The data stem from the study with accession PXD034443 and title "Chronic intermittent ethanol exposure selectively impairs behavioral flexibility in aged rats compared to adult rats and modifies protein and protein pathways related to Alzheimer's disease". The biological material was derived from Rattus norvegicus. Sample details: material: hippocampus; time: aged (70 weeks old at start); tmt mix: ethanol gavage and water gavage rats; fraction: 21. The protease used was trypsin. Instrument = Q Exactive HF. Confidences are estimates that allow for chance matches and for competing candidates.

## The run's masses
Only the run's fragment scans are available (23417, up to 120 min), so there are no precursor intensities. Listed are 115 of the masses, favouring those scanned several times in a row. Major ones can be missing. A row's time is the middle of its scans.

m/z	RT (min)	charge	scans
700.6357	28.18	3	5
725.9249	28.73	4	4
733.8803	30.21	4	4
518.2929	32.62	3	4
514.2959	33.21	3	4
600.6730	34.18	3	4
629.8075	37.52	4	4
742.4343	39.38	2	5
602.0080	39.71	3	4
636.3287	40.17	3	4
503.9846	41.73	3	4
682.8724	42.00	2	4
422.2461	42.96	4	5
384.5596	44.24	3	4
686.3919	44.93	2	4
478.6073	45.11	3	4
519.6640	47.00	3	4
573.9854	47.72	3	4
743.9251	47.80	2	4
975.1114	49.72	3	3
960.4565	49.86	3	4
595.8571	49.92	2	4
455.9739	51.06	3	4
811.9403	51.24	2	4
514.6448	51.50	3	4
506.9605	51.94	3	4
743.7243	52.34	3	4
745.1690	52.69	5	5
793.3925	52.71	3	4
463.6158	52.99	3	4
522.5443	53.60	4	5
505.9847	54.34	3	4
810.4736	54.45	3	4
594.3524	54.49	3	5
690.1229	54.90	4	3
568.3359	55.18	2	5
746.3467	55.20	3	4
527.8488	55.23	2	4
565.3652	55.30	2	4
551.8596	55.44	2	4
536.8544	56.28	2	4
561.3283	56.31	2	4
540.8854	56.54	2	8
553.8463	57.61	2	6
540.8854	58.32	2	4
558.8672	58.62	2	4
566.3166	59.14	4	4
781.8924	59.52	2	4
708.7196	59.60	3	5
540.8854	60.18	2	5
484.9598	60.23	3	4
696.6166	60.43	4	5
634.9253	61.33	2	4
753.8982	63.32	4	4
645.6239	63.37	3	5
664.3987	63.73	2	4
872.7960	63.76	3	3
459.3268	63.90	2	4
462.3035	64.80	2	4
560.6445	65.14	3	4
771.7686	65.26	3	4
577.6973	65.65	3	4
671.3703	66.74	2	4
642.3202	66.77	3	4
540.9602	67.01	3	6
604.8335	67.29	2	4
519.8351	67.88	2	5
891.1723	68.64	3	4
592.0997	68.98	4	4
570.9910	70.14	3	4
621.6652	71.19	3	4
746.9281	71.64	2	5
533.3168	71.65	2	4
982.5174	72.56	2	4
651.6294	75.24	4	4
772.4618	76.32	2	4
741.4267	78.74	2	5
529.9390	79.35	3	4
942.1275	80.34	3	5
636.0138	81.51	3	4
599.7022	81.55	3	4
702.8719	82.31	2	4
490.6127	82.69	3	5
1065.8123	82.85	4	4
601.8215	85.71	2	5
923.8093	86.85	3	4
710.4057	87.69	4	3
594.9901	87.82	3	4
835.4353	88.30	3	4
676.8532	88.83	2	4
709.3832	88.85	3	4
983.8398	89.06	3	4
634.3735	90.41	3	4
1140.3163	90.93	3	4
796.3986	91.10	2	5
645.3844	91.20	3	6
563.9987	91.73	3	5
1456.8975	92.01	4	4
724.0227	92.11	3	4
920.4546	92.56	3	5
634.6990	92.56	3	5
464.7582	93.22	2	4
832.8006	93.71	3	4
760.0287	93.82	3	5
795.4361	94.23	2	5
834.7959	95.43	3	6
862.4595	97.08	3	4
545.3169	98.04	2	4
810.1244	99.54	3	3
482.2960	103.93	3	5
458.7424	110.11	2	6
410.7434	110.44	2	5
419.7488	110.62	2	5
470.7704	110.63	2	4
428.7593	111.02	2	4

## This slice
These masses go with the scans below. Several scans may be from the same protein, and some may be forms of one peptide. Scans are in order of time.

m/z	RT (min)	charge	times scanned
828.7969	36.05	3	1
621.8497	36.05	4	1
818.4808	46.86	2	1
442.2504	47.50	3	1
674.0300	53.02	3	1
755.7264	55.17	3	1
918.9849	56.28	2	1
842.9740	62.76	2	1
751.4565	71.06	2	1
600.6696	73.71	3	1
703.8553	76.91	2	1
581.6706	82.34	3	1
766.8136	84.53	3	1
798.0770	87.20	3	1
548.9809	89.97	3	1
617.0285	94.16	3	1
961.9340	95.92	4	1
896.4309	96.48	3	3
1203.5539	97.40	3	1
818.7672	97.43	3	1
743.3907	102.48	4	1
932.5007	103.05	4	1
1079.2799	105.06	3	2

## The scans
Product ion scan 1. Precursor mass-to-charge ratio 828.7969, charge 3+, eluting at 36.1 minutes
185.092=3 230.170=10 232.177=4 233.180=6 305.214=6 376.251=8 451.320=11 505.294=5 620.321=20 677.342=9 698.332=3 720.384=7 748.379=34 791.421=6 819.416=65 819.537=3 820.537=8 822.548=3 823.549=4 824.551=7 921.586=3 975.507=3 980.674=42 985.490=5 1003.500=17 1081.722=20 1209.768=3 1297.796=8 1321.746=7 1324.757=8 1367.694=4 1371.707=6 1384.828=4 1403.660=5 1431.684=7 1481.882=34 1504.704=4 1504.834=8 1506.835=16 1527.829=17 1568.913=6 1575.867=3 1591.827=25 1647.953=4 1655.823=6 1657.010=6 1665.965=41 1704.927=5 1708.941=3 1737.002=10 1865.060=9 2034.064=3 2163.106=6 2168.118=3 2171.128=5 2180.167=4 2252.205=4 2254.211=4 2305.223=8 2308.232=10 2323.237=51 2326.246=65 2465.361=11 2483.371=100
Matched peaks: 185.092: internal PS | 305.214: cleaved tag | 376.251: b1+ | 451.320: y1+ | 505.294: b2+ | 620.321: b3+ | 677.342: b4+ | 720.384: a5+ | 748.379: b5+ | 791.421: a6+ | 819.416: b6+ | 975.507: a8+ | 980.674: y3+ | 985.490: b8-H2O+ | 1003.500: b8+ | 1081.722: y4+ | 1297.796: y6+ | 1384.828: y7+ | 1403.660: b12+ | 1481.882: y8+ | 1504.704: b13+ | 1568.913: y9+ | 1647.953: y10-H2O+ | 1665.965: y10+ | 1737.002: y11+ | 1865.060: y13+ | 2034.064: b15+
Peptide: (tmtpro)-AEDGAAPSPSSETPK(tmtpro)K(tmtpro) (confident, 99%)
Protein: Myristoylated alanine-rich C-kinase substrate (Marcks, P30009)

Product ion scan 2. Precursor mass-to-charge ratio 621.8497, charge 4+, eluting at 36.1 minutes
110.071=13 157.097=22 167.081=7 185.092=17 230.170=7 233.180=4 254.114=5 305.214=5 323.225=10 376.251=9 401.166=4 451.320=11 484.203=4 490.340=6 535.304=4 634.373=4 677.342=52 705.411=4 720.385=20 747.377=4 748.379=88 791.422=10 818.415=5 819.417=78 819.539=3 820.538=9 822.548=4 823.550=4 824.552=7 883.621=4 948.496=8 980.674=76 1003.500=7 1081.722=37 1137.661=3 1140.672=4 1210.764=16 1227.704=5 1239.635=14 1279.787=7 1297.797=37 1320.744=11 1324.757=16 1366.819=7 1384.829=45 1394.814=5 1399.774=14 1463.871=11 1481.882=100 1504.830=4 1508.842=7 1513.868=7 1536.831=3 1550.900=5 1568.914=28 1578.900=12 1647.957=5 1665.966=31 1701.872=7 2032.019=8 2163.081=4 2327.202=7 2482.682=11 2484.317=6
The same neutral mass as scan 1, in a different charge state and at about the same time. Recurring here: that scan's y1+, y3+, y4+, y6+, y7+, y8+, y9+ and y10+.
Matched peaks: 157.097: internal PS-CO | 167.081: internal PS-H2O | 185.092: internal PS | 305.214: cleaved tag | 376.251: b1+ | 401.166: internal PSSE | 451.320: y1+ | 677.342: b4+ | 720.385: a5+ | 748.379: b5+ | 791.422: a6+ | 819.417: b6+ | 883.621: y2+ | 980.674: y3+ | 1003.500: b8+ | 1081.722: y4+ | 1210.764: y5+ | 1279.787: y6-H2O+ | 1297.797: y6+ | 1366.819: y7-H2O+ | 1384.829: y7+ | 1463.871: y8-H2O+ | 1481.882: y8+ | 1550.900: y9-H2O+ | 1568.914: y9+ | 1647.957: y10-H2O+ | 1665.966: y10+
Peptide: (tmtpro)-AEDGAAPSPSSETPK(tmtpro)K(tmtpro) (confident, 99%)
Protein: Myristoylated alanine-rich C-kinase substrate (Marcks, P30009)

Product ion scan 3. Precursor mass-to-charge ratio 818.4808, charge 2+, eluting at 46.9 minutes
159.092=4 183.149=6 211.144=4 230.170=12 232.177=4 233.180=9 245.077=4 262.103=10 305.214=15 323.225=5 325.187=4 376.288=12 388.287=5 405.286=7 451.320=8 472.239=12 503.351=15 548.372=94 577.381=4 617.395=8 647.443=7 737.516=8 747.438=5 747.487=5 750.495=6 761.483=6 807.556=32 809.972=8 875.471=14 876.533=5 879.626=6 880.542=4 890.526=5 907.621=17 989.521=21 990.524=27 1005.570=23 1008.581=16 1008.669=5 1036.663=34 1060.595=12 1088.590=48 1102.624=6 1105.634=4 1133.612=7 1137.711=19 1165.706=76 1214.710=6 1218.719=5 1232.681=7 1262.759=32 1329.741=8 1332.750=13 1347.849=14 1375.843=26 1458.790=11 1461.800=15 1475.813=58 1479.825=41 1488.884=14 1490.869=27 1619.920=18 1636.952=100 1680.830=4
Matched peaks: 305.214: cleaved tag | 376.288: a1+ | 451.320: y1+ | 503.351: b2+ | 548.372: y2+ | 617.395: b3+ | 647.443: y3+ | 761.483: y4+ | 809.972: precursor-NH3++ | 875.471: b5+ | 890.526: y5+ | 989.521: b6+ | 1060.595: a7+ | 1088.590: b7+ | 1133.612: y7+ | 1232.681: y8+
Peptide: (tmtpro)-VVNEENVPK(tmtpro) (confident, 99%)
Protein: Cortactin-binding protein 2 (Cttnbp2, Q2IBD4)

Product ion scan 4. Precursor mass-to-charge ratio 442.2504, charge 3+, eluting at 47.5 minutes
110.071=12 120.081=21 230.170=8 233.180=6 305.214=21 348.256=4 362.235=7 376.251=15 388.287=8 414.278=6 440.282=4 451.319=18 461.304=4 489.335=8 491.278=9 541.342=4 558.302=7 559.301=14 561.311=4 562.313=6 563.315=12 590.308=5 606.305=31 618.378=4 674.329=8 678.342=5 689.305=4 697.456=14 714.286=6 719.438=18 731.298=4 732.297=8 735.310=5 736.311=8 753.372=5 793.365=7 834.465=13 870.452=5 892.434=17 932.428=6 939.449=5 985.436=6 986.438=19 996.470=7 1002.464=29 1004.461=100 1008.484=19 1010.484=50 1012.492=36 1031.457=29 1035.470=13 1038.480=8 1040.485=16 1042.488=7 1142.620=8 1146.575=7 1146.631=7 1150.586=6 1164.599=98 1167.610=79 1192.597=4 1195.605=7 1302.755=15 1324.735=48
Matched peaks: none made
Peptide: none found

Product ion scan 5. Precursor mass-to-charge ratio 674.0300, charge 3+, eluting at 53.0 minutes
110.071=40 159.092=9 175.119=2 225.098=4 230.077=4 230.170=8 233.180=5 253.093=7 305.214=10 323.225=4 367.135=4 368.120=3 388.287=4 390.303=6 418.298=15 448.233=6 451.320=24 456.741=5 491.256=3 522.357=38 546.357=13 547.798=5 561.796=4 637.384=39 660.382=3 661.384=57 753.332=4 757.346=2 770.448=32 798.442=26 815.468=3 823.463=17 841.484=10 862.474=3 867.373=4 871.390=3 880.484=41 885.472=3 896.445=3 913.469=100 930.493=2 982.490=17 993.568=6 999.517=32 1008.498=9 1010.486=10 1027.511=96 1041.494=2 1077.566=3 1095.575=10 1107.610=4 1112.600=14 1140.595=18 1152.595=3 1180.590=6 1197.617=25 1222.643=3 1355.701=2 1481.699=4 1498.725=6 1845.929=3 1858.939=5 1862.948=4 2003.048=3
Matched peaks: 110.071: H immonium | 159.092: W immonium | 225.098: internal N(deam)H-CO | 230.077: internal DN | 253.093: internal N(deam)H | 305.214: cleaved tag | 367.135: internal HDN | 368.120: internal N(deam)HD | 390.303: a1+ | 418.298: b1+ | 448.233: b5-H2O++ | 451.320: y1+ | 522.357: y2+ | 546.357: b2+ | 561.796: b7-H2O++ | 637.384: y3+ | 661.384: b3+ | 770.448: a4+ | 798.442: b4+ | 823.463: y4+ | 862.474: y5-H2O+ | 880.484: y5+ | 885.472: a5+ | 896.445: b5-NH3+ | 913.469: b5+ | 993.568: y6+ | 999.517: a6+ | 1010.486: b6-NH3+ | 1027.511: b6+ | 1107.610: y7+ | 1112.600: a7+ | 1140.595: b7+ | 1180.590: b8-NH3+ | 1197.617: b8+ | 1222.643: y8+ | 1481.699: b10-NH3+ | 1498.725: b10+
Peptide: (tmtpro)-IQN(deam)HDNLGWDAK(tmtpro) (confident, 99%)
Protein: Iron-sulfur clusters transporter ABCB7, mitochondrial (Abcb7, Q704E8)

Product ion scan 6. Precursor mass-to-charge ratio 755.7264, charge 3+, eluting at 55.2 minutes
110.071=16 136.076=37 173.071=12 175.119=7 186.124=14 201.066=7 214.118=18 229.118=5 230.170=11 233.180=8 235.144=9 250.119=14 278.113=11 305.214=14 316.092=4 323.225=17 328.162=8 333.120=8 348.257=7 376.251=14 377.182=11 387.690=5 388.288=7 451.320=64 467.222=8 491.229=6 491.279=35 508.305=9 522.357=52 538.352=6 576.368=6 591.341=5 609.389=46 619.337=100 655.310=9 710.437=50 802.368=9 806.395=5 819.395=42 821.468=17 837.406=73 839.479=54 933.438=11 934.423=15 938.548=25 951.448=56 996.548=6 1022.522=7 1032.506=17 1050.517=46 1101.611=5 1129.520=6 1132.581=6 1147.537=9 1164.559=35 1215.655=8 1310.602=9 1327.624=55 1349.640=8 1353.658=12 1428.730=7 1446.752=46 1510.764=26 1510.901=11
Matched peaks: 136.076: Y immonium | 186.124: internal NV-CO | 214.118: internal NV | 229.118: internal VE | 250.119: internal NY-CO | 278.113: internal NY | 305.214: cleaved tag | 328.162: internal NVN | 333.120: internal W(diox)N | 348.257: a1+ | 376.251: b1+ | 377.182: internal VNY | 451.320: y1+ | 491.279: b2+ | 522.357: y2+ | 591.341: a3+ | 609.389: y3+ | 619.337: b3+ | 710.437: y4+ | 819.395: b4-H2O+ | 821.468: y5-H2O+ | 837.406: b4+ | 839.479: y5+ | 933.438: b5-H2O+ | 934.423: b5-NH3+ | 938.548: y6+ | 951.448: b5+ | 1022.522: a6+ | 1032.506: b6-H2O+ | 1050.517: b6+ | 1101.611: y7+ | 1147.537: b7-NH3+ | 1164.559: b7+ | 1215.655: y8+ | 1310.602: b8-NH3+ | 1327.624: b8+
Peptide: (tmtpro)-ADQW(diox)NVNYVETSAK(tmtpro) (fairly confident, 90%)
Protein: Ras-related protein Ral-A (Rala, P63322)

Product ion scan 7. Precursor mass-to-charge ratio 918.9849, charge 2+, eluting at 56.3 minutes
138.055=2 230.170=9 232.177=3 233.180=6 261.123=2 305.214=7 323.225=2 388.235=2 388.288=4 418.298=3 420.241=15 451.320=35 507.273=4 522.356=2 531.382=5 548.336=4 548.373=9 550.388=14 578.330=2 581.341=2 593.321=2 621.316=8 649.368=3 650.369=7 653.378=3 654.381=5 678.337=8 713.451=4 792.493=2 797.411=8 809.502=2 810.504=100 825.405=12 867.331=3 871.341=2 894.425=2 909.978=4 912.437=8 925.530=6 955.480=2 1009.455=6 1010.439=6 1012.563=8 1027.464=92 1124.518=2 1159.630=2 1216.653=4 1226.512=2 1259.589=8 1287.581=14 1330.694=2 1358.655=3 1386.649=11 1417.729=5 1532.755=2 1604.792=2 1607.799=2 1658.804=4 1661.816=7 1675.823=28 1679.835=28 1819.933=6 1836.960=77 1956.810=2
Matched peaks: 261.123: internal PY | 305.214: cleaved tag | 420.241: b1+ | 451.320: y1+ | 507.273: b2+ | 550.388: y2+ | 593.321: a3+ | 621.316: b3+ | 678.337: b4+ | 713.451: y3+ | 792.493: y4-H2O+ | 797.411: a5+ | 810.504: y4+ | 825.405: b5+ | 894.425: b6-H2O+ | 909.978: precursor-H2O++ | 912.437: b6+ | 925.530: y5+ | 1009.455: b7-H2O+ | 1010.439: b7-NH3+ | 1012.563: y6+ | 1027.464: b7+ | 1124.518: b8+ | 1159.630: y7+ | 1216.653: y8+ | 1259.589: a9+ | 1287.581: b9+ | 1330.694: y9+ | 1358.655: a10+ | 1386.649: b10+ | 1417.729: y10+ | 1836.960: precursor+
Peptide: (tmtpro)-DSNGFSDPYVK(tmtpro) (confident, 99%)
Protein: Synaptotagmin-3 (Syt3, P40748)

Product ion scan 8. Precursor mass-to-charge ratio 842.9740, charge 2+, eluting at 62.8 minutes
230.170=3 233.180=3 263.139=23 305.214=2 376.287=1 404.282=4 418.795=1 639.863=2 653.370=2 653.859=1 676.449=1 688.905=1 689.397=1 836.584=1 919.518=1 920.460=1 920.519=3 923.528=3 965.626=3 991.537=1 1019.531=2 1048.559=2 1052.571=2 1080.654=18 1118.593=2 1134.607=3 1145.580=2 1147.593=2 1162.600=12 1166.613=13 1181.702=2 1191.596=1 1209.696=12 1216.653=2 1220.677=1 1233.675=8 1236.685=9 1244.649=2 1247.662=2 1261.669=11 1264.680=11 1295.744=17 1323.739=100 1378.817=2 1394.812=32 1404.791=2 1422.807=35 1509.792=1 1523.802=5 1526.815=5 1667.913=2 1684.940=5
Matched peaks: 263.139: y2+ | 305.214: cleaved tag | 376.287: a1+ | 404.282: b1+ | 653.370: b6-H2O++ | 653.859: b6-NH3++ | 836.584: b2+ | 965.626: b3+ | 1080.654: b4+ | 1181.702: a5+ | 1209.696: b5+ | 1295.744: a6+ | 1323.739: b6+ | 1394.812: a7+ | 1404.791: b7-H2O+ | 1422.807: b7+ | 1684.940: precursor+
Peptide: (tmtpro)-VK(tmtpro)EDENVPF (confident, 99%)
Protein: Ras-related protein Ral-A (Rala, P63322)

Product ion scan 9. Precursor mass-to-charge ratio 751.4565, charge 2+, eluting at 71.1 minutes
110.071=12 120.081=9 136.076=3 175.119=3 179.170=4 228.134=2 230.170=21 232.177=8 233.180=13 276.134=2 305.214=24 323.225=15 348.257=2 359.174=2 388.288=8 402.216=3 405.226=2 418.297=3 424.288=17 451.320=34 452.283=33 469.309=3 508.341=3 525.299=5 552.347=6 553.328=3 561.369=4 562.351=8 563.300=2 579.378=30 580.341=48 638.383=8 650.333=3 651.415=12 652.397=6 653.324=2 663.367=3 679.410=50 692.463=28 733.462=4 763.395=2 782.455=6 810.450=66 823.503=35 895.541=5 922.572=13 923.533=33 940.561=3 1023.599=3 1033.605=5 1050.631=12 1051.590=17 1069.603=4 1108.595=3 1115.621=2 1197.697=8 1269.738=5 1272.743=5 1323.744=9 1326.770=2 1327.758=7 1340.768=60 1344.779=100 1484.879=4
Matched peaks: 120.081: F immonium | 228.134: internal QV | 305.214: cleaved tag | 359.174: internal QVM | 424.288: a1+ | 451.320: y1+ | 452.283: b1+ | 552.347: a2+ | 561.369: y2-H2O+ | 562.351: y2-NH3+ | 579.378: y2+ | 580.341: b2+ | 651.415: a3+ | 679.410: b3+ | 692.463: y3+ | 782.455: a4+ | 810.450: b4+ | 823.503: y4+ | 895.541: a5+ | 922.572: y5+ | 923.533: b5+ | 1023.599: a6+ | 1033.605: y6-NH3+ | 1050.631: y6+ | 1051.590: b6+
Peptide: (tmtpro)-FQVMIQK(tmtpro) (confident, 99%)
Protein: Trafficking protein particle complex subunit 6B (Trappc6b, D3ZES2)

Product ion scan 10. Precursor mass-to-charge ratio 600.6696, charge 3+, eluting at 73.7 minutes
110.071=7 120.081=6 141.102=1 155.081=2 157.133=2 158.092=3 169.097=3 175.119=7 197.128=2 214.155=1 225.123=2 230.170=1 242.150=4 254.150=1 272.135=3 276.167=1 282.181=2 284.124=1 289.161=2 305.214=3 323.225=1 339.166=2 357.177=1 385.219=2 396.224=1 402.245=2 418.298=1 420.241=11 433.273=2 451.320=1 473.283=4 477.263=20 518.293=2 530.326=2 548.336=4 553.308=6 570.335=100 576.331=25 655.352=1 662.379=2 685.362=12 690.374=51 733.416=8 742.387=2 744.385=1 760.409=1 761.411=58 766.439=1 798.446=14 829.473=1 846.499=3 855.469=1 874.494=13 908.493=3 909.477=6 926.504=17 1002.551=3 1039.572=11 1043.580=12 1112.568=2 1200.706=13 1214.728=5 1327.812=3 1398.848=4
Matched peaks: 141.102: internal PA-CO | 158.092: y1-NH3+ | 169.097: internal PA | 175.119: y1+ | 214.155: internal LQ-CO | 242.150: internal LQ | 272.135: y2-NH3+ | 282.181: internal PAL | 284.124: internal DPA | 289.161: y2+ | 305.214: cleaved tag | 357.177: internal QLD | 385.219: y3-NH3+ | 396.224: internal PALN | 402.245: y3+ | 420.241: b1+ | 473.283: y4+ | 477.263: b2+ | 548.336: a3+ | 553.308: y5-NH3+ | 570.335: y5+ | 576.331: b3+ | 662.379: a4+ | 685.362: y6+ | 690.374: b4+ | 733.416: a5+ | 744.385: b5-NH3+ | 761.411: b5+ | 798.446: y7+ | 846.499: a6+ | 874.494: b6+ | 908.493: y8-H2O+ | 909.477: y8-NH3+ | 926.504: y8+ | 1002.551: b7+
Peptide: (tmtpro)-N(deam)GVNALQLDPALNR (confident, 99%)
Protein: WD repeat-containing protein 48 (Wdr48, A6I3Y0)

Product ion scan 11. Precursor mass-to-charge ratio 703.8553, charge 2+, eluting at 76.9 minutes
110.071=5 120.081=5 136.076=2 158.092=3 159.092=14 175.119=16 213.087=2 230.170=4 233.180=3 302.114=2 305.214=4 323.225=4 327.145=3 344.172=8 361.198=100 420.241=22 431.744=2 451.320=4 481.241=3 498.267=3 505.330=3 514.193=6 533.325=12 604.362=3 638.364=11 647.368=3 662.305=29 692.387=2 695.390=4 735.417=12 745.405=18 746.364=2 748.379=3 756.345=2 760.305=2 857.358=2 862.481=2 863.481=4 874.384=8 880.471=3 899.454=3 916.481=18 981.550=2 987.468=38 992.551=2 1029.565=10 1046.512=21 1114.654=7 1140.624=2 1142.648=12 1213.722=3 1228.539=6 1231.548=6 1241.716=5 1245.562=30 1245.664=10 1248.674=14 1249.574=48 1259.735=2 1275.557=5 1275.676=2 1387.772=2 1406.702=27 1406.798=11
Matched peaks: 158.092: y1-NH3+ | 159.092: W immonium | 175.119: y1+ | 213.087: internal PD | 302.114: internal DW | 305.214: cleaved tag | 344.172: y2-NH3+ | 361.198: y2+ | 420.241: b1+ | 505.330: a2+ | 514.193: internal PDWD | 533.325: b2+ | 662.305: y4+ | 745.405: b4+ | 760.305: y5-NH3+ | 857.358: y6-NH3+ | 874.384: y6+ | 987.468: y7+ | 1046.512: b6+ | 1406.702: precursor+
Peptide: (tmtpro)-DLPDWDWR (confident, 99%)
Protein: Ubiquitin carboxyl-terminal hydrolase CYLD (Cyld, Q66H62)

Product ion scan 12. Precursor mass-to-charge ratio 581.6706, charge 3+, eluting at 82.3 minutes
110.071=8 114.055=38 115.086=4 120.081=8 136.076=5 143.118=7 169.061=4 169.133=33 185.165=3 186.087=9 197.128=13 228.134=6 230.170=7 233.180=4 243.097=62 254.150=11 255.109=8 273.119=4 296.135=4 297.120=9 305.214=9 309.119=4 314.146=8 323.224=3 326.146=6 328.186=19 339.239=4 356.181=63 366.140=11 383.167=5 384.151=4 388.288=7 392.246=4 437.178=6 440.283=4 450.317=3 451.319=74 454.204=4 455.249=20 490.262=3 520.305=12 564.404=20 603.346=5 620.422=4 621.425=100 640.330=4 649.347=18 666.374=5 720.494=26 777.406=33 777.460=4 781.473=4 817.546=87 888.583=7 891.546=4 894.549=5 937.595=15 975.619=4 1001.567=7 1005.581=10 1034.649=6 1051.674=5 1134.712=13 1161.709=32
Matched peaks: 114.055: b1+ | 169.133: internal PV-CO | 186.087: internal QG | 197.128: internal PV | 228.134: internal VQ | 243.097: b2+ | 254.150: internal PVG | 255.109: internal GQS-H2O | 273.119: internal GQS | 305.214: cleaved tag | 314.146: internal QGQ | 328.186: a3+ | 356.181: b3+ | 451.319: y1+ | 455.249: b4+ | 564.404: y2+ | 621.425: y3+ | 640.330: b6+ | 720.494: y4+ | 817.546: y5+ | 888.583: y6+ | 975.619: y7+
Peptide: (ac)-AELVQGQSAPVGLK(tmtpro) (confident, 99%)
Protein: Far upstream element binding protein 3 (Fubp3, G3V829)

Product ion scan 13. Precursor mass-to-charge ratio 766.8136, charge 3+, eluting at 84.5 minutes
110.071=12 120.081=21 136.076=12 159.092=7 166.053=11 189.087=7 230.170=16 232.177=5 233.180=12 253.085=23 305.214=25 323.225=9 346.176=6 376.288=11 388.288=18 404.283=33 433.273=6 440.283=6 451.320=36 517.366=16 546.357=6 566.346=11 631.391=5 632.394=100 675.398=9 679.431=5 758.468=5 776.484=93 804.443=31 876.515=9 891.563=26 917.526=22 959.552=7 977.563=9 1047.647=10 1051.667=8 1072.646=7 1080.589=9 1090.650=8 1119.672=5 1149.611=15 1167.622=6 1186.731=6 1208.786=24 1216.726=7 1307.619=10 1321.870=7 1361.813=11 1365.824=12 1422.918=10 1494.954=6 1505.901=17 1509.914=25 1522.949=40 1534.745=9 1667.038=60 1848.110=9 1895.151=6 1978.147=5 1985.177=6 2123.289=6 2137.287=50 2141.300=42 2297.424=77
Matched peaks: 120.081: F immonium | 305.214: cleaved tag | 346.176: internal PFT | 376.288: a1+ | 404.283: b1+ | 451.320: y1+ | 517.366: b2+ | 566.346: y2+ | 632.394: b3+ | 679.431: y3+ | 758.468: y4-H2O+ | 776.484: y4+ | 876.515: b5+ | 891.563: internal PFTIK(tmtpro) | 959.552: b6-H2O+ | 977.563: b6+ | 1072.646: b7-H2O+ | 1090.650: b7+ | 1208.786: y5+ | 1321.870: y6+ | 1422.918: y7+ | 1494.954: a8+ | 1522.949: b8+ | 1667.038: y9+ | 1848.110: b11+ | 1895.151: y11+
Peptide: (tmtpro)-VLDPFTIK(tmtpro)PLDK(tmtpro) (confident, 99%)
Protein: Transketolase (Tkt, P50137)
Looks chimeric with: (tmtpro)-QIEELYSISM(ox), 2+, precursor 766.90. Ions: 166.053: y1+ | 253.085: y2+ | 546.357: b2+ | 675.398: b3+ | 804.443: b4+ | 917.526: b5+ | 1080.589: b6+ | 1167.622: b7+

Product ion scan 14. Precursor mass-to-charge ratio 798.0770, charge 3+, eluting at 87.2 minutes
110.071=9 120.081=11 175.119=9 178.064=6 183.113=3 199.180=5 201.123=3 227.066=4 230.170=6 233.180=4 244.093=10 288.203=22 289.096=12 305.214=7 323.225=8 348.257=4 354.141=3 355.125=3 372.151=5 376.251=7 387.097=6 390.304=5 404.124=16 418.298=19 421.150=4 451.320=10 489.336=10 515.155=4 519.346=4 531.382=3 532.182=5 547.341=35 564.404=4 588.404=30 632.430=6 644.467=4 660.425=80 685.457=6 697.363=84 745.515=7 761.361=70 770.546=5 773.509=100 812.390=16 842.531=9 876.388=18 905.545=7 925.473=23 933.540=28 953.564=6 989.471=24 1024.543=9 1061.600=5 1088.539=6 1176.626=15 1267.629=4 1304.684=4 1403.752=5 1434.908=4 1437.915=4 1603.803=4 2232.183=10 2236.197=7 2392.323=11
Matched peaks: 175.119: y1+ | 244.093: internal QD | 288.203: y2+ | 289.096: internal C(cam)Q | 305.214: cleaved tag | 372.151: internal QDQ | 390.304: a1+ | 404.124: internal C(cam)QD | 418.298: b1+ | 519.346: a2+ | 532.182: internal C(cam)QDQ | 547.341: b2+ | 632.430: a3+ | 660.425: b3+ | 697.363: y6-CH4SO+ | 745.515: a4+ | 761.361: y6+ | 773.509: b4+ | 812.390: y7-CH4SO+ | 876.388: y7+ | 905.545: a5+ | 925.473: y8-CH4SO+ | 933.540: b5+ | 989.471: y8+ | 1024.543: y9-CH4SO+ | 1061.600: b6+ | 1088.539: y9+ | 1176.626: b7+ | 1267.629: y11-CH4SO+ | 1304.684: b8+ | 1403.752: b9+
Peptide: (tmtpro)-IELLC(cam)QDQVLDPNM(ox)DLR (confident, 99%)
Protein: WD repeat-containing protein 48 (Wdr48, A6I3Y0)

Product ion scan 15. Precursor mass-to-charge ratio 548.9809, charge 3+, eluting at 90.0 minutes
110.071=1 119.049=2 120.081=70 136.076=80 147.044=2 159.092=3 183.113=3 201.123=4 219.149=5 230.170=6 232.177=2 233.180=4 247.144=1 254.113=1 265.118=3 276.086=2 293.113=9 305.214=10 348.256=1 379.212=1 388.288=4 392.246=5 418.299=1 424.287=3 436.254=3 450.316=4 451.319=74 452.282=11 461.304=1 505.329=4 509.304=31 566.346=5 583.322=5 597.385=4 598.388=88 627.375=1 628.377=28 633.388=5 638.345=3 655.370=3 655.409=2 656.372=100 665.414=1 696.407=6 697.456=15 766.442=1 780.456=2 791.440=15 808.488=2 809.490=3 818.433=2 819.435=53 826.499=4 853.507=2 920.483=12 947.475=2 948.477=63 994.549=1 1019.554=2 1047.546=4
Matched peaks: 120.081: F immonium | 136.076: Y immonium | 219.149: internal VF-CO | 247.144: internal VF | 265.118: internal YE-CO | 293.113: internal YE | 305.214: cleaved tag | 424.287: a1+ | 451.319: y1+ | 452.282: b1+ | 509.304: b2+ | 598.388: y2+ | 628.377: a3+ | 656.372: b3+ | 697.456: y3+ | 791.440: a4+ | 808.488: y4-H2O+ | 819.435: b4+ | 826.499: y4+ | 920.483: a5+ | 948.477: b5+ | 1019.554: a6+ | 1047.546: b6+
Peptide: (tmtpro)-FGFYEVFK(tmtpro) (confident, 99%)
Protein: Solute carrier family 25 member 3 (Slc25a3, P16036)

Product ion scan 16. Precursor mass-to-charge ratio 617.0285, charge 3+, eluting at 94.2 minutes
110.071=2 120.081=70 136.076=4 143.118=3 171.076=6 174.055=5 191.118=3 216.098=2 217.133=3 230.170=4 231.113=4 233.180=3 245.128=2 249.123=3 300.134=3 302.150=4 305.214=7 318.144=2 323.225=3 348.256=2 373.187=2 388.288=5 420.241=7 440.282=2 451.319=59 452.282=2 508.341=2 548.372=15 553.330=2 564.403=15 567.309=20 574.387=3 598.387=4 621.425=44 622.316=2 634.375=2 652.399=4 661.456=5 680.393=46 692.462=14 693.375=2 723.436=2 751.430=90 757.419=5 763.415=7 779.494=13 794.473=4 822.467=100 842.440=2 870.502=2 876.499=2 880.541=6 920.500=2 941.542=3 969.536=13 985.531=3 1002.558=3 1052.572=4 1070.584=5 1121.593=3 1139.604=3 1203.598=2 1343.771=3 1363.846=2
Matched peaks: 120.081: F immonium | 216.098: internal SAG | 231.113: internal FT-H2O | 249.123: internal FT | 305.214: cleaved tag | 420.241: b1+ | 451.319: y1+ | 564.403: y2+ | 567.309: b2+ | 621.425: y3+ | 652.399: a3+ | 680.393: b3+ | 692.462: y4+ | 723.436: a4+ | 751.430: b4+ | 779.494: y5+ | 794.473: a5+ | 822.467: b5+ | 880.541: y6+ | 941.542: a6+ | 969.536: b6+ | 1052.572: b7-H2O+ | 1070.584: b7+ | 1139.604: b8-H2O+
Peptide: (tmtpro)-DFLAAFTSAGIK(tmtpro) (confident, 99%)
Protein: Constitutive coactivator of peroxisome proliferator-activated receptor gamma (Fam120b, A0A0G2K8J8)

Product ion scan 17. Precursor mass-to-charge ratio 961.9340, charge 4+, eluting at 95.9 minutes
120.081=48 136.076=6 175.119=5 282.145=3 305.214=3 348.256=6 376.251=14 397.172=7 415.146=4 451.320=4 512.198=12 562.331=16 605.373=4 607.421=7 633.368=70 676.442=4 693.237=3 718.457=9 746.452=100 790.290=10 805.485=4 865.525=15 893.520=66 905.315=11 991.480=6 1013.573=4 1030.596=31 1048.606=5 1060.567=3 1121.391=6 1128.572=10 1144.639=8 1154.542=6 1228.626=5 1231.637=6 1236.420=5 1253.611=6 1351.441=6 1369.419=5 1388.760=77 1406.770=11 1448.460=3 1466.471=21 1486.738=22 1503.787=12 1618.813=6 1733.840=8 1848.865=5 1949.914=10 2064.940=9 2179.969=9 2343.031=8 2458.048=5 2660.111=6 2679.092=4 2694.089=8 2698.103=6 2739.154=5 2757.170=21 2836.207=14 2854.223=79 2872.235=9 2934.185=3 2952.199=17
Matched peaks: 120.081: F immonium | 136.076: Y immonium | 175.119: y1+ | 282.145: internal PPS | 305.214: cleaved tag | 348.256: a1+ | 376.251: b1+ | 397.172: internal PPSD | 415.146: internal PSDD | 512.198: internal PPSDD | 562.331: b2+ | 605.373: a3+ | 607.421: y2+ | 633.368: b3+ | 676.442: y3-H3PO4+ | 693.237: internal PSDDYD | 718.457: a4+ | 746.452: b4+ | 805.485: y4-H3PO4+ | 865.525: a5+ | 893.520: b5+ | 1030.596: y6-H3PO4+ | 1128.572: y6+ | 1144.639: y7-H3PO4+ | 1388.760: y9-H3PO4+ | 1486.738: y9+ | 1503.787: y10-H3PO4+ | 1618.813: y11-H3PO4+ | 1733.840: y12-H3PO4+ | 1848.865: y13-H3PO4+ | 1949.914: y14-H3PO4+ | 2064.940: y15-H3PO4+ | 2179.969: y16-H3PO4+ | 2343.031: y17-H3PO4+ | 2458.048: y18-H3PO4+ | 2660.111: y20-H3PO4+ | 2757.170: y21-H3PO4+ | 2854.223: y22-H3PO4+ | 2934.185: y22-H2O+ | 2952.199: y22+
Peptide: (tmtpro)-AWALFPPSDDYDDTDDDDPFNPQES(ph)K(tmtpro)R (confident, 99%)
Protein: Protein tweety homolog 1 (Ttyh1, P0C5X8)

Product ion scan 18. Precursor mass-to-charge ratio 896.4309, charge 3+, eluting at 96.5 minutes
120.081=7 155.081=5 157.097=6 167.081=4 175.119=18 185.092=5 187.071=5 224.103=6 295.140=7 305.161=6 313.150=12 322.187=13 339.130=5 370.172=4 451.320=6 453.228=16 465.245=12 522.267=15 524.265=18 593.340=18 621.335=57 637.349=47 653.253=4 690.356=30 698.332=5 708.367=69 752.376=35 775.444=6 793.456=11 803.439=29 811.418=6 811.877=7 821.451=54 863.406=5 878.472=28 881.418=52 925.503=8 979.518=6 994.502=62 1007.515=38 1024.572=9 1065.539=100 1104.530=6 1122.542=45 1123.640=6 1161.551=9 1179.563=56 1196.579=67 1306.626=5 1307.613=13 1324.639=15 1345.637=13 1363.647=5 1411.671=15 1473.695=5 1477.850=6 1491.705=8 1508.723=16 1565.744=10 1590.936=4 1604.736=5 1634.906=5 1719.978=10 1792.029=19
Matched peaks: 120.081: F immonium | 155.081: internal GP | 157.097: internal GV | 167.081: internal PS-H2O | 175.119: y1+ | 185.092: internal PS | 187.071: internal GE | 295.140: internal PSQ-H2O | 305.161: y2-NH3+ | 313.150: internal PSQ | 322.187: y2+ | 370.172: internal GPSQ | 453.228: y3+ | 465.245: b1+ | 522.267: b2+ | 524.265: y4+ | 593.340: a3+ | 621.335: b3+ | 637.349: y5+ | 690.356: b4-H2O+ | 708.367: b4+ | 752.376: y6+ | 793.456: a5+ | 803.439: b5-H2O+ | 821.451: b5+ | 863.406: y7-H2O+ | 878.472: b6+ | 881.418: y7+ | 979.518: a7+ | 994.502: y8+ | 1007.515: b7+ | 1065.539: y9+ | 1104.530: b8-H2O+ | 1122.542: b8+ | 1161.551: b9-H2O+ | 1179.563: b9+ | 1196.579: y10+ | 1306.626: y11-H2O+ | 1307.613: y11-NH3+ | 1324.639: y11+ | 1345.637: b11-H2O+ | 1363.647: b11+ | 1411.671: y12+ | 1473.695: b12-H2O+ | 1491.705: b12+ | 1508.723: y13+ | 1565.744: y14+ | 1604.736: b13-H2O+
Peptide: (tmtpro)-C(cam)GVSIGEDGPSQMALEDLAMFR (confident, 99%)
Protein: Transketolase (Tkt, P50137)

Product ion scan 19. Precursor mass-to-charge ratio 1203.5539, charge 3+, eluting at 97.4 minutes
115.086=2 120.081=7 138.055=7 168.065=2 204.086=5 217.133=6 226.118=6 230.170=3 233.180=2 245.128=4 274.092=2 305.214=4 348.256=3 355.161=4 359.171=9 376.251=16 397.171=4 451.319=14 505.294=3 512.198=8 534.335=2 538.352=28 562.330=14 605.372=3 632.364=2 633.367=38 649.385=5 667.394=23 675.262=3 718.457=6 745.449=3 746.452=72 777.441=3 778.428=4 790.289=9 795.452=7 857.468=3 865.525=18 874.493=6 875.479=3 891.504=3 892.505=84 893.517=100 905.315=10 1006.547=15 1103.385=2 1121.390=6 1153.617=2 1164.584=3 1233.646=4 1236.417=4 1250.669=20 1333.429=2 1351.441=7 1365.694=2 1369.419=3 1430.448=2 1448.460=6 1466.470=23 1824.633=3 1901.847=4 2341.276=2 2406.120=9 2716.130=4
Against scan 17, the neutral mass is about 236.07 Da lighter. Shared peaks include that scan's b1+, b2+, b3+, b4+ and b5+. Shifted by that mass: that scan's y6+ to 892.505 (y5+ here), y9+ to 1250.669 (y8+ here), y22+ to 2716.130 (y21+ here).
Matched peaks: 120.081: F immonium | 217.133: internal FP-CO | 226.118: internal PQ | 245.128: internal FP | 305.214: cleaved tag | 348.256: a1+ | 355.161: internal PQE | 359.171: internal PFN | 376.251: b1+ | 397.171: internal PPSD | 451.319: y1+ | 512.198: internal PPSDD | 534.335: a2+ | 538.352: y2+ | 562.330: b2+ | 605.372: a3+ | 633.367: b3+ | 649.385: y3-H2O+ | 667.394: y3+ | 675.262: internal PPSDDY | 718.457: a4+ | 746.452: b4+ | 777.441: y4-H2O+ | 778.428: y4-NH3+ | 795.452: y4+ | 865.525: a5+ | 874.493: y5-H2O+ | 875.479: y5-NH3+ | 892.505: y5+ | 893.517: b5+ | 1006.547: y6+ | 1153.617: y7+ | 1233.646: y8-NH3+ | 1250.669: y8+ | 1365.694: y9+ | 2716.130: y21+
Peptide: (tmtpro)-AWALFPPSDDYDDTDDDDPFNPQESK(tmtpro) (confident, 99%)
Protein: Protein tweety homolog 1 (Ttyh1, P0C5X8)

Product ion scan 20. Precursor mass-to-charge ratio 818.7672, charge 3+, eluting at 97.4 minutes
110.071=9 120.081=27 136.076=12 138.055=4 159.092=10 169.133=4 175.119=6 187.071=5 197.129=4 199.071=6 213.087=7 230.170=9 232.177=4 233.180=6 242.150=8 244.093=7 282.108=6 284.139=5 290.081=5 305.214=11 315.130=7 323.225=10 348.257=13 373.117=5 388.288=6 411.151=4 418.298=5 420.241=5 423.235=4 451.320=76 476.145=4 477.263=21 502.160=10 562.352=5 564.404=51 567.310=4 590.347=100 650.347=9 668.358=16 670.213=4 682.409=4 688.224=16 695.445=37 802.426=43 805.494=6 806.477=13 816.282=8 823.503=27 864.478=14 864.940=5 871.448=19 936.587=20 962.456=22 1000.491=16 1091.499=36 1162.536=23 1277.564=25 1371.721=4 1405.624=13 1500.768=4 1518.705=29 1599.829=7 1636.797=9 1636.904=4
Matched peaks: 187.071: internal AD | 213.087: internal PD | 242.150: internal QL | 244.093: internal DQ | 290.081: internal C(cam)E | 305.214: cleaved tag | 315.130: internal ADQ | 373.117: internal PDC(cam) | 451.320: y1+ | 476.145: internal DC(cam)EA | 477.263: b2+ | 502.160: internal PDC(cam)E | 562.352: a3+ | 564.404: y2+ | 590.347: b3+ | 688.224: internal PDC(cam)EAD | 695.445: y3+ | 802.426: b5+ | 805.494: y4-H2O+ | 806.477: y4-NH3+ | 823.503: y4+ | 936.587: y5+ | 962.456: b6+ | 1091.499: b7+ | 1162.536: b8+ | 1277.564: b9+ | 1405.624: b10+ | 1518.705: b11+
Peptide: (tmtpro)-GDLPDC(cam)EADQLLQMIK(tmtpro) (confident, 99%)
Protein: Ataxin-3 (Atxn3, O35815)

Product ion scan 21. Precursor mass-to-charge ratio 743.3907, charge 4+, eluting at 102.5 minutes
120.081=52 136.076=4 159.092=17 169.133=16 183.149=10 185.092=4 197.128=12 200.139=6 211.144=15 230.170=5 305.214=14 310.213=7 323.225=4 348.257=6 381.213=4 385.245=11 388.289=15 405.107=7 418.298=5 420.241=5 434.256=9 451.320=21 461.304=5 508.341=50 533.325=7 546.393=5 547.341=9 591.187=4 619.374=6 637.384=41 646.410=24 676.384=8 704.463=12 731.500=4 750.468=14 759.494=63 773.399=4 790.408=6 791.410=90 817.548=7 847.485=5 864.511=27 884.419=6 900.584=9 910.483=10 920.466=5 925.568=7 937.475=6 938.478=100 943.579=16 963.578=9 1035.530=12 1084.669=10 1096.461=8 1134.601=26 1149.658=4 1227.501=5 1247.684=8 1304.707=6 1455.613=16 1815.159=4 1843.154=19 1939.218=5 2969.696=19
Matched peaks: 120.081: F immonium | 159.092: W immonium | 169.133: internal PV-CO | 197.128: internal PV | 305.214: cleaved tag | 310.213: internal PVL | 405.107: internal DC(cam)E | 434.256: b1+ | 451.320: y1+ | 508.341: y2+ | 547.341: b2+ | 591.187: internal DC(cam)EW | 619.374: y3-H2O+ | 637.384: y3+ | 676.384: b3+ | 750.468: y4+ | 773.399: b4-H2O+ | 791.410: b4+ | 847.485: y5-NH3+ | 864.511: y5+ | 910.483: a5+ | 920.466: b5-H2O+ | 938.478: b5+ | 963.578: y6+ | 1035.530: b6+ | 1134.601: b7+ | 1149.658: y7+ | 1247.684: b8+ | 1304.707: b9+
Peptide: (tmtpro)-ELEDFPVLGIDC(cam)EWVNLEGK(tmtpro) (confident, 99%)
Protein: Exonuclease 3'-5' domain-containing protein 2 (Exd2, B2GUW4)

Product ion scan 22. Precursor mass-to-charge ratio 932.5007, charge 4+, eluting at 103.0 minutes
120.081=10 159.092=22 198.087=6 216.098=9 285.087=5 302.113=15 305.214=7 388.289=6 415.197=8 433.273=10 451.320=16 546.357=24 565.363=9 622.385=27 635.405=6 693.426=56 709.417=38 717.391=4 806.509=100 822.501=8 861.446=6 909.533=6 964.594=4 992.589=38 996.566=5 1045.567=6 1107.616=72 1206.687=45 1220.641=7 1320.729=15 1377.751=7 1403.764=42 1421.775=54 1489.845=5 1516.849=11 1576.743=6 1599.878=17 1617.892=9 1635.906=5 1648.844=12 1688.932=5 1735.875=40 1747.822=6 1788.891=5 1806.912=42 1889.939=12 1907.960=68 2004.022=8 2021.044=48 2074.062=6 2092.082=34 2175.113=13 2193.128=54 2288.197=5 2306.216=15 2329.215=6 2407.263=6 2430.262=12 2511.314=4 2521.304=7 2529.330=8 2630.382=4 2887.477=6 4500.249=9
Matched peaks: none made
Peptide: not identified

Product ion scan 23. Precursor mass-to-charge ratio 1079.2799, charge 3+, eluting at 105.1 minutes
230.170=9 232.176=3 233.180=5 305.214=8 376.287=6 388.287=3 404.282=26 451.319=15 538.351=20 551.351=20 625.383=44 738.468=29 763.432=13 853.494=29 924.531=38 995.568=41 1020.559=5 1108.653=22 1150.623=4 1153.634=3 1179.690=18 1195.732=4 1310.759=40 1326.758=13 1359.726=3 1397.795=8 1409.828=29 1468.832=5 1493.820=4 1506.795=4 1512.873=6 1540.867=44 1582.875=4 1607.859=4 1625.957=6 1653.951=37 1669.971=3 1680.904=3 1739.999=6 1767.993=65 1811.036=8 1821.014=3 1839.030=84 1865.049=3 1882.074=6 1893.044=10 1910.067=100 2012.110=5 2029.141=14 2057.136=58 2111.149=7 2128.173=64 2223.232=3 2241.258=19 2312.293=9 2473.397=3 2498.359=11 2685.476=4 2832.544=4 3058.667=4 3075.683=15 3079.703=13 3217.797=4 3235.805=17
Matched peaks: 305.214: cleaved tag | 376.287: a1+ | 404.282: b1+ | 451.319: y1+ | 538.351: y2+ | 551.351: b2+ | 625.383: y3+ | 738.468: y4+ | 763.432: b4+ | 853.494: y5+ | 924.531: y6+ | 995.568: y7+ | 1020.559: b13-NH3++ | 1108.653: y8+ | 1179.690: y9+ | 1195.732: b5+ | 1310.759: b6+ | 1326.758: y10+ | 1397.795: y11+ | 1409.828: b7+ | 1468.832: y12+ | 1512.873: a8+ | 1540.867: b8+ | 1582.875: y13+ | 1625.957: a9+ | 1653.951: b9+ | 1739.999: a10+ | 1767.993: b10+ | 1811.036: a11+ | 1821.014: b11-H2O+ | 1839.030: b11+ | 1882.074: a12+ | 1893.044: b12-NH3+ | 1910.067: b12+ | 2029.141: a13+ | 2057.136: b13+ | 2111.149: b14-NH3+ | 2128.173: b14+ | 2223.232: b15-H2O+ | 2241.258: b15+ | 2312.293: b16+ | 2473.397: y18+ | 2498.359: b18+ | 2685.476: y20+ | 2832.544: y21+ | 3235.805: precursor+
Peptide: (tmtpro)-VFPDK(tmtpro)DVMLNAAFALAADISSK(tmtpro) (confident, 99%)
Protein: Delta(3,5)-Delta(2,4)-dienoyl-CoA isomerase, mitochondrial (Ech1, Q62651)

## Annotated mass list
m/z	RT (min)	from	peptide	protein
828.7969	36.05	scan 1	(tmtpro)-AEDGAAPSPSSETPK(tmtpro)K(tmtpro)	Marcks
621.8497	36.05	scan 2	(tmtpro)-AEDGAAPSPSSETPK(tmtpro)K(tmtpro)	Marcks
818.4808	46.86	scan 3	(tmtpro)-VVNEENVPK(tmtpro)	Cttnbp2
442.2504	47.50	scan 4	unlabelled	-
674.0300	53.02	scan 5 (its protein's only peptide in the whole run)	(tmtpro)-IQN(deam)HDNLGWDAK(tmtpro)	Abcb7 (rests on one peptide)
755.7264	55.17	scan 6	(tmtpro)-ADQW(diox)NVNYVETSAK(tmtpro)	Rala
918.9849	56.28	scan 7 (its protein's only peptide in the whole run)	(tmtpro)-DSNGFSDPYVK(tmtpro)	Syt3 (rests on one peptide)
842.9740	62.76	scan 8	(tmtpro)-VK(tmtpro)EDENVPF	Rala
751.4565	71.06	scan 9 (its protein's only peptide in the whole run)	(tmtpro)-FQVMIQK(tmtpro)	Trappc6b (rests on one peptide)
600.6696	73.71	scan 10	(tmtpro)-N(deam)GVNALQLDPALNR	Wdr48
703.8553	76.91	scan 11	(tmtpro)-DLPDWDWR	Cyld
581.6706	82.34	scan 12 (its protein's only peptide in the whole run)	(ac)-AELVQGQSAPVGLK(tmtpro)	Fubp3 (rests on one peptide)
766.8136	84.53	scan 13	(tmtpro)-VLDPFTIK(tmtpro)PLDK(tmtpro)	Tkt
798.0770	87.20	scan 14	(tmtpro)-IELLC(cam)QDQVLDPNM(ox)DLR	Wdr48
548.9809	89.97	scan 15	(tmtpro)-FGFYEVFK(tmtpro)	Slc25a3
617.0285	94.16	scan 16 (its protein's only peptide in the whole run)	(tmtpro)-DFLAAFTSAGIK(tmtpro)	Fam120b (rests on one peptide)
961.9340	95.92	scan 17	(tmtpro)-AWALFPPSDDYDDTDDDDPFNPQES(ph)K(tmtpro)R	Ttyh1
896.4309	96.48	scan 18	(tmtpro)-C(cam)GVSIGEDGPSQMALEDLAMFR	Tkt
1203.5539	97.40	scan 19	(tmtpro)-AWALFPPSDDYDDTDDDDPFNPQESK(tmtpro)	Ttyh1
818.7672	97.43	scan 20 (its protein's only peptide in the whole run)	(tmtpro)-GDLPDC(cam)EADQLLQMIK(tmtpro)	Atxn3 (rests on one peptide)
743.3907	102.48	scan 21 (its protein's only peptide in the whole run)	(tmtpro)-ELEDFPVLGIDC(cam)EWVNLEGK(tmtpro)	Exd2 (rests on one peptide)
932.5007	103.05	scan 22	unlabelled	-
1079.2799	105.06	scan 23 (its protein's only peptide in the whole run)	(tmtpro)-VFPDK(tmtpro)DVMLNAAFALAADISSK(tmtpro)	Ech1 (rests on one peptide)

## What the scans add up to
- Scans 6 and 8: 2 peptides of Ras-related protein Ral-A (Rala, P63322). These scans cover residues 114-122 and 146-159 of its 206 residues.
- Scans 10 and 14: 2 peptides of WD repeat-containing protein 48 (Wdr48, A6I3Y0). These scans cover residues 31-44 and 638-654 of its 712 residues.
- Scans 13 and 18: 2 peptides of Transketolase (Tkt, P50137). These scans cover residues 417-438 and 531-542 of its 623 residues.
- Scans 17 and 19: 2 peptides of Protein tweety homolog 1 (Ttyh1, P0C5X8). These scans cover residues 416-442 of its 450 residues.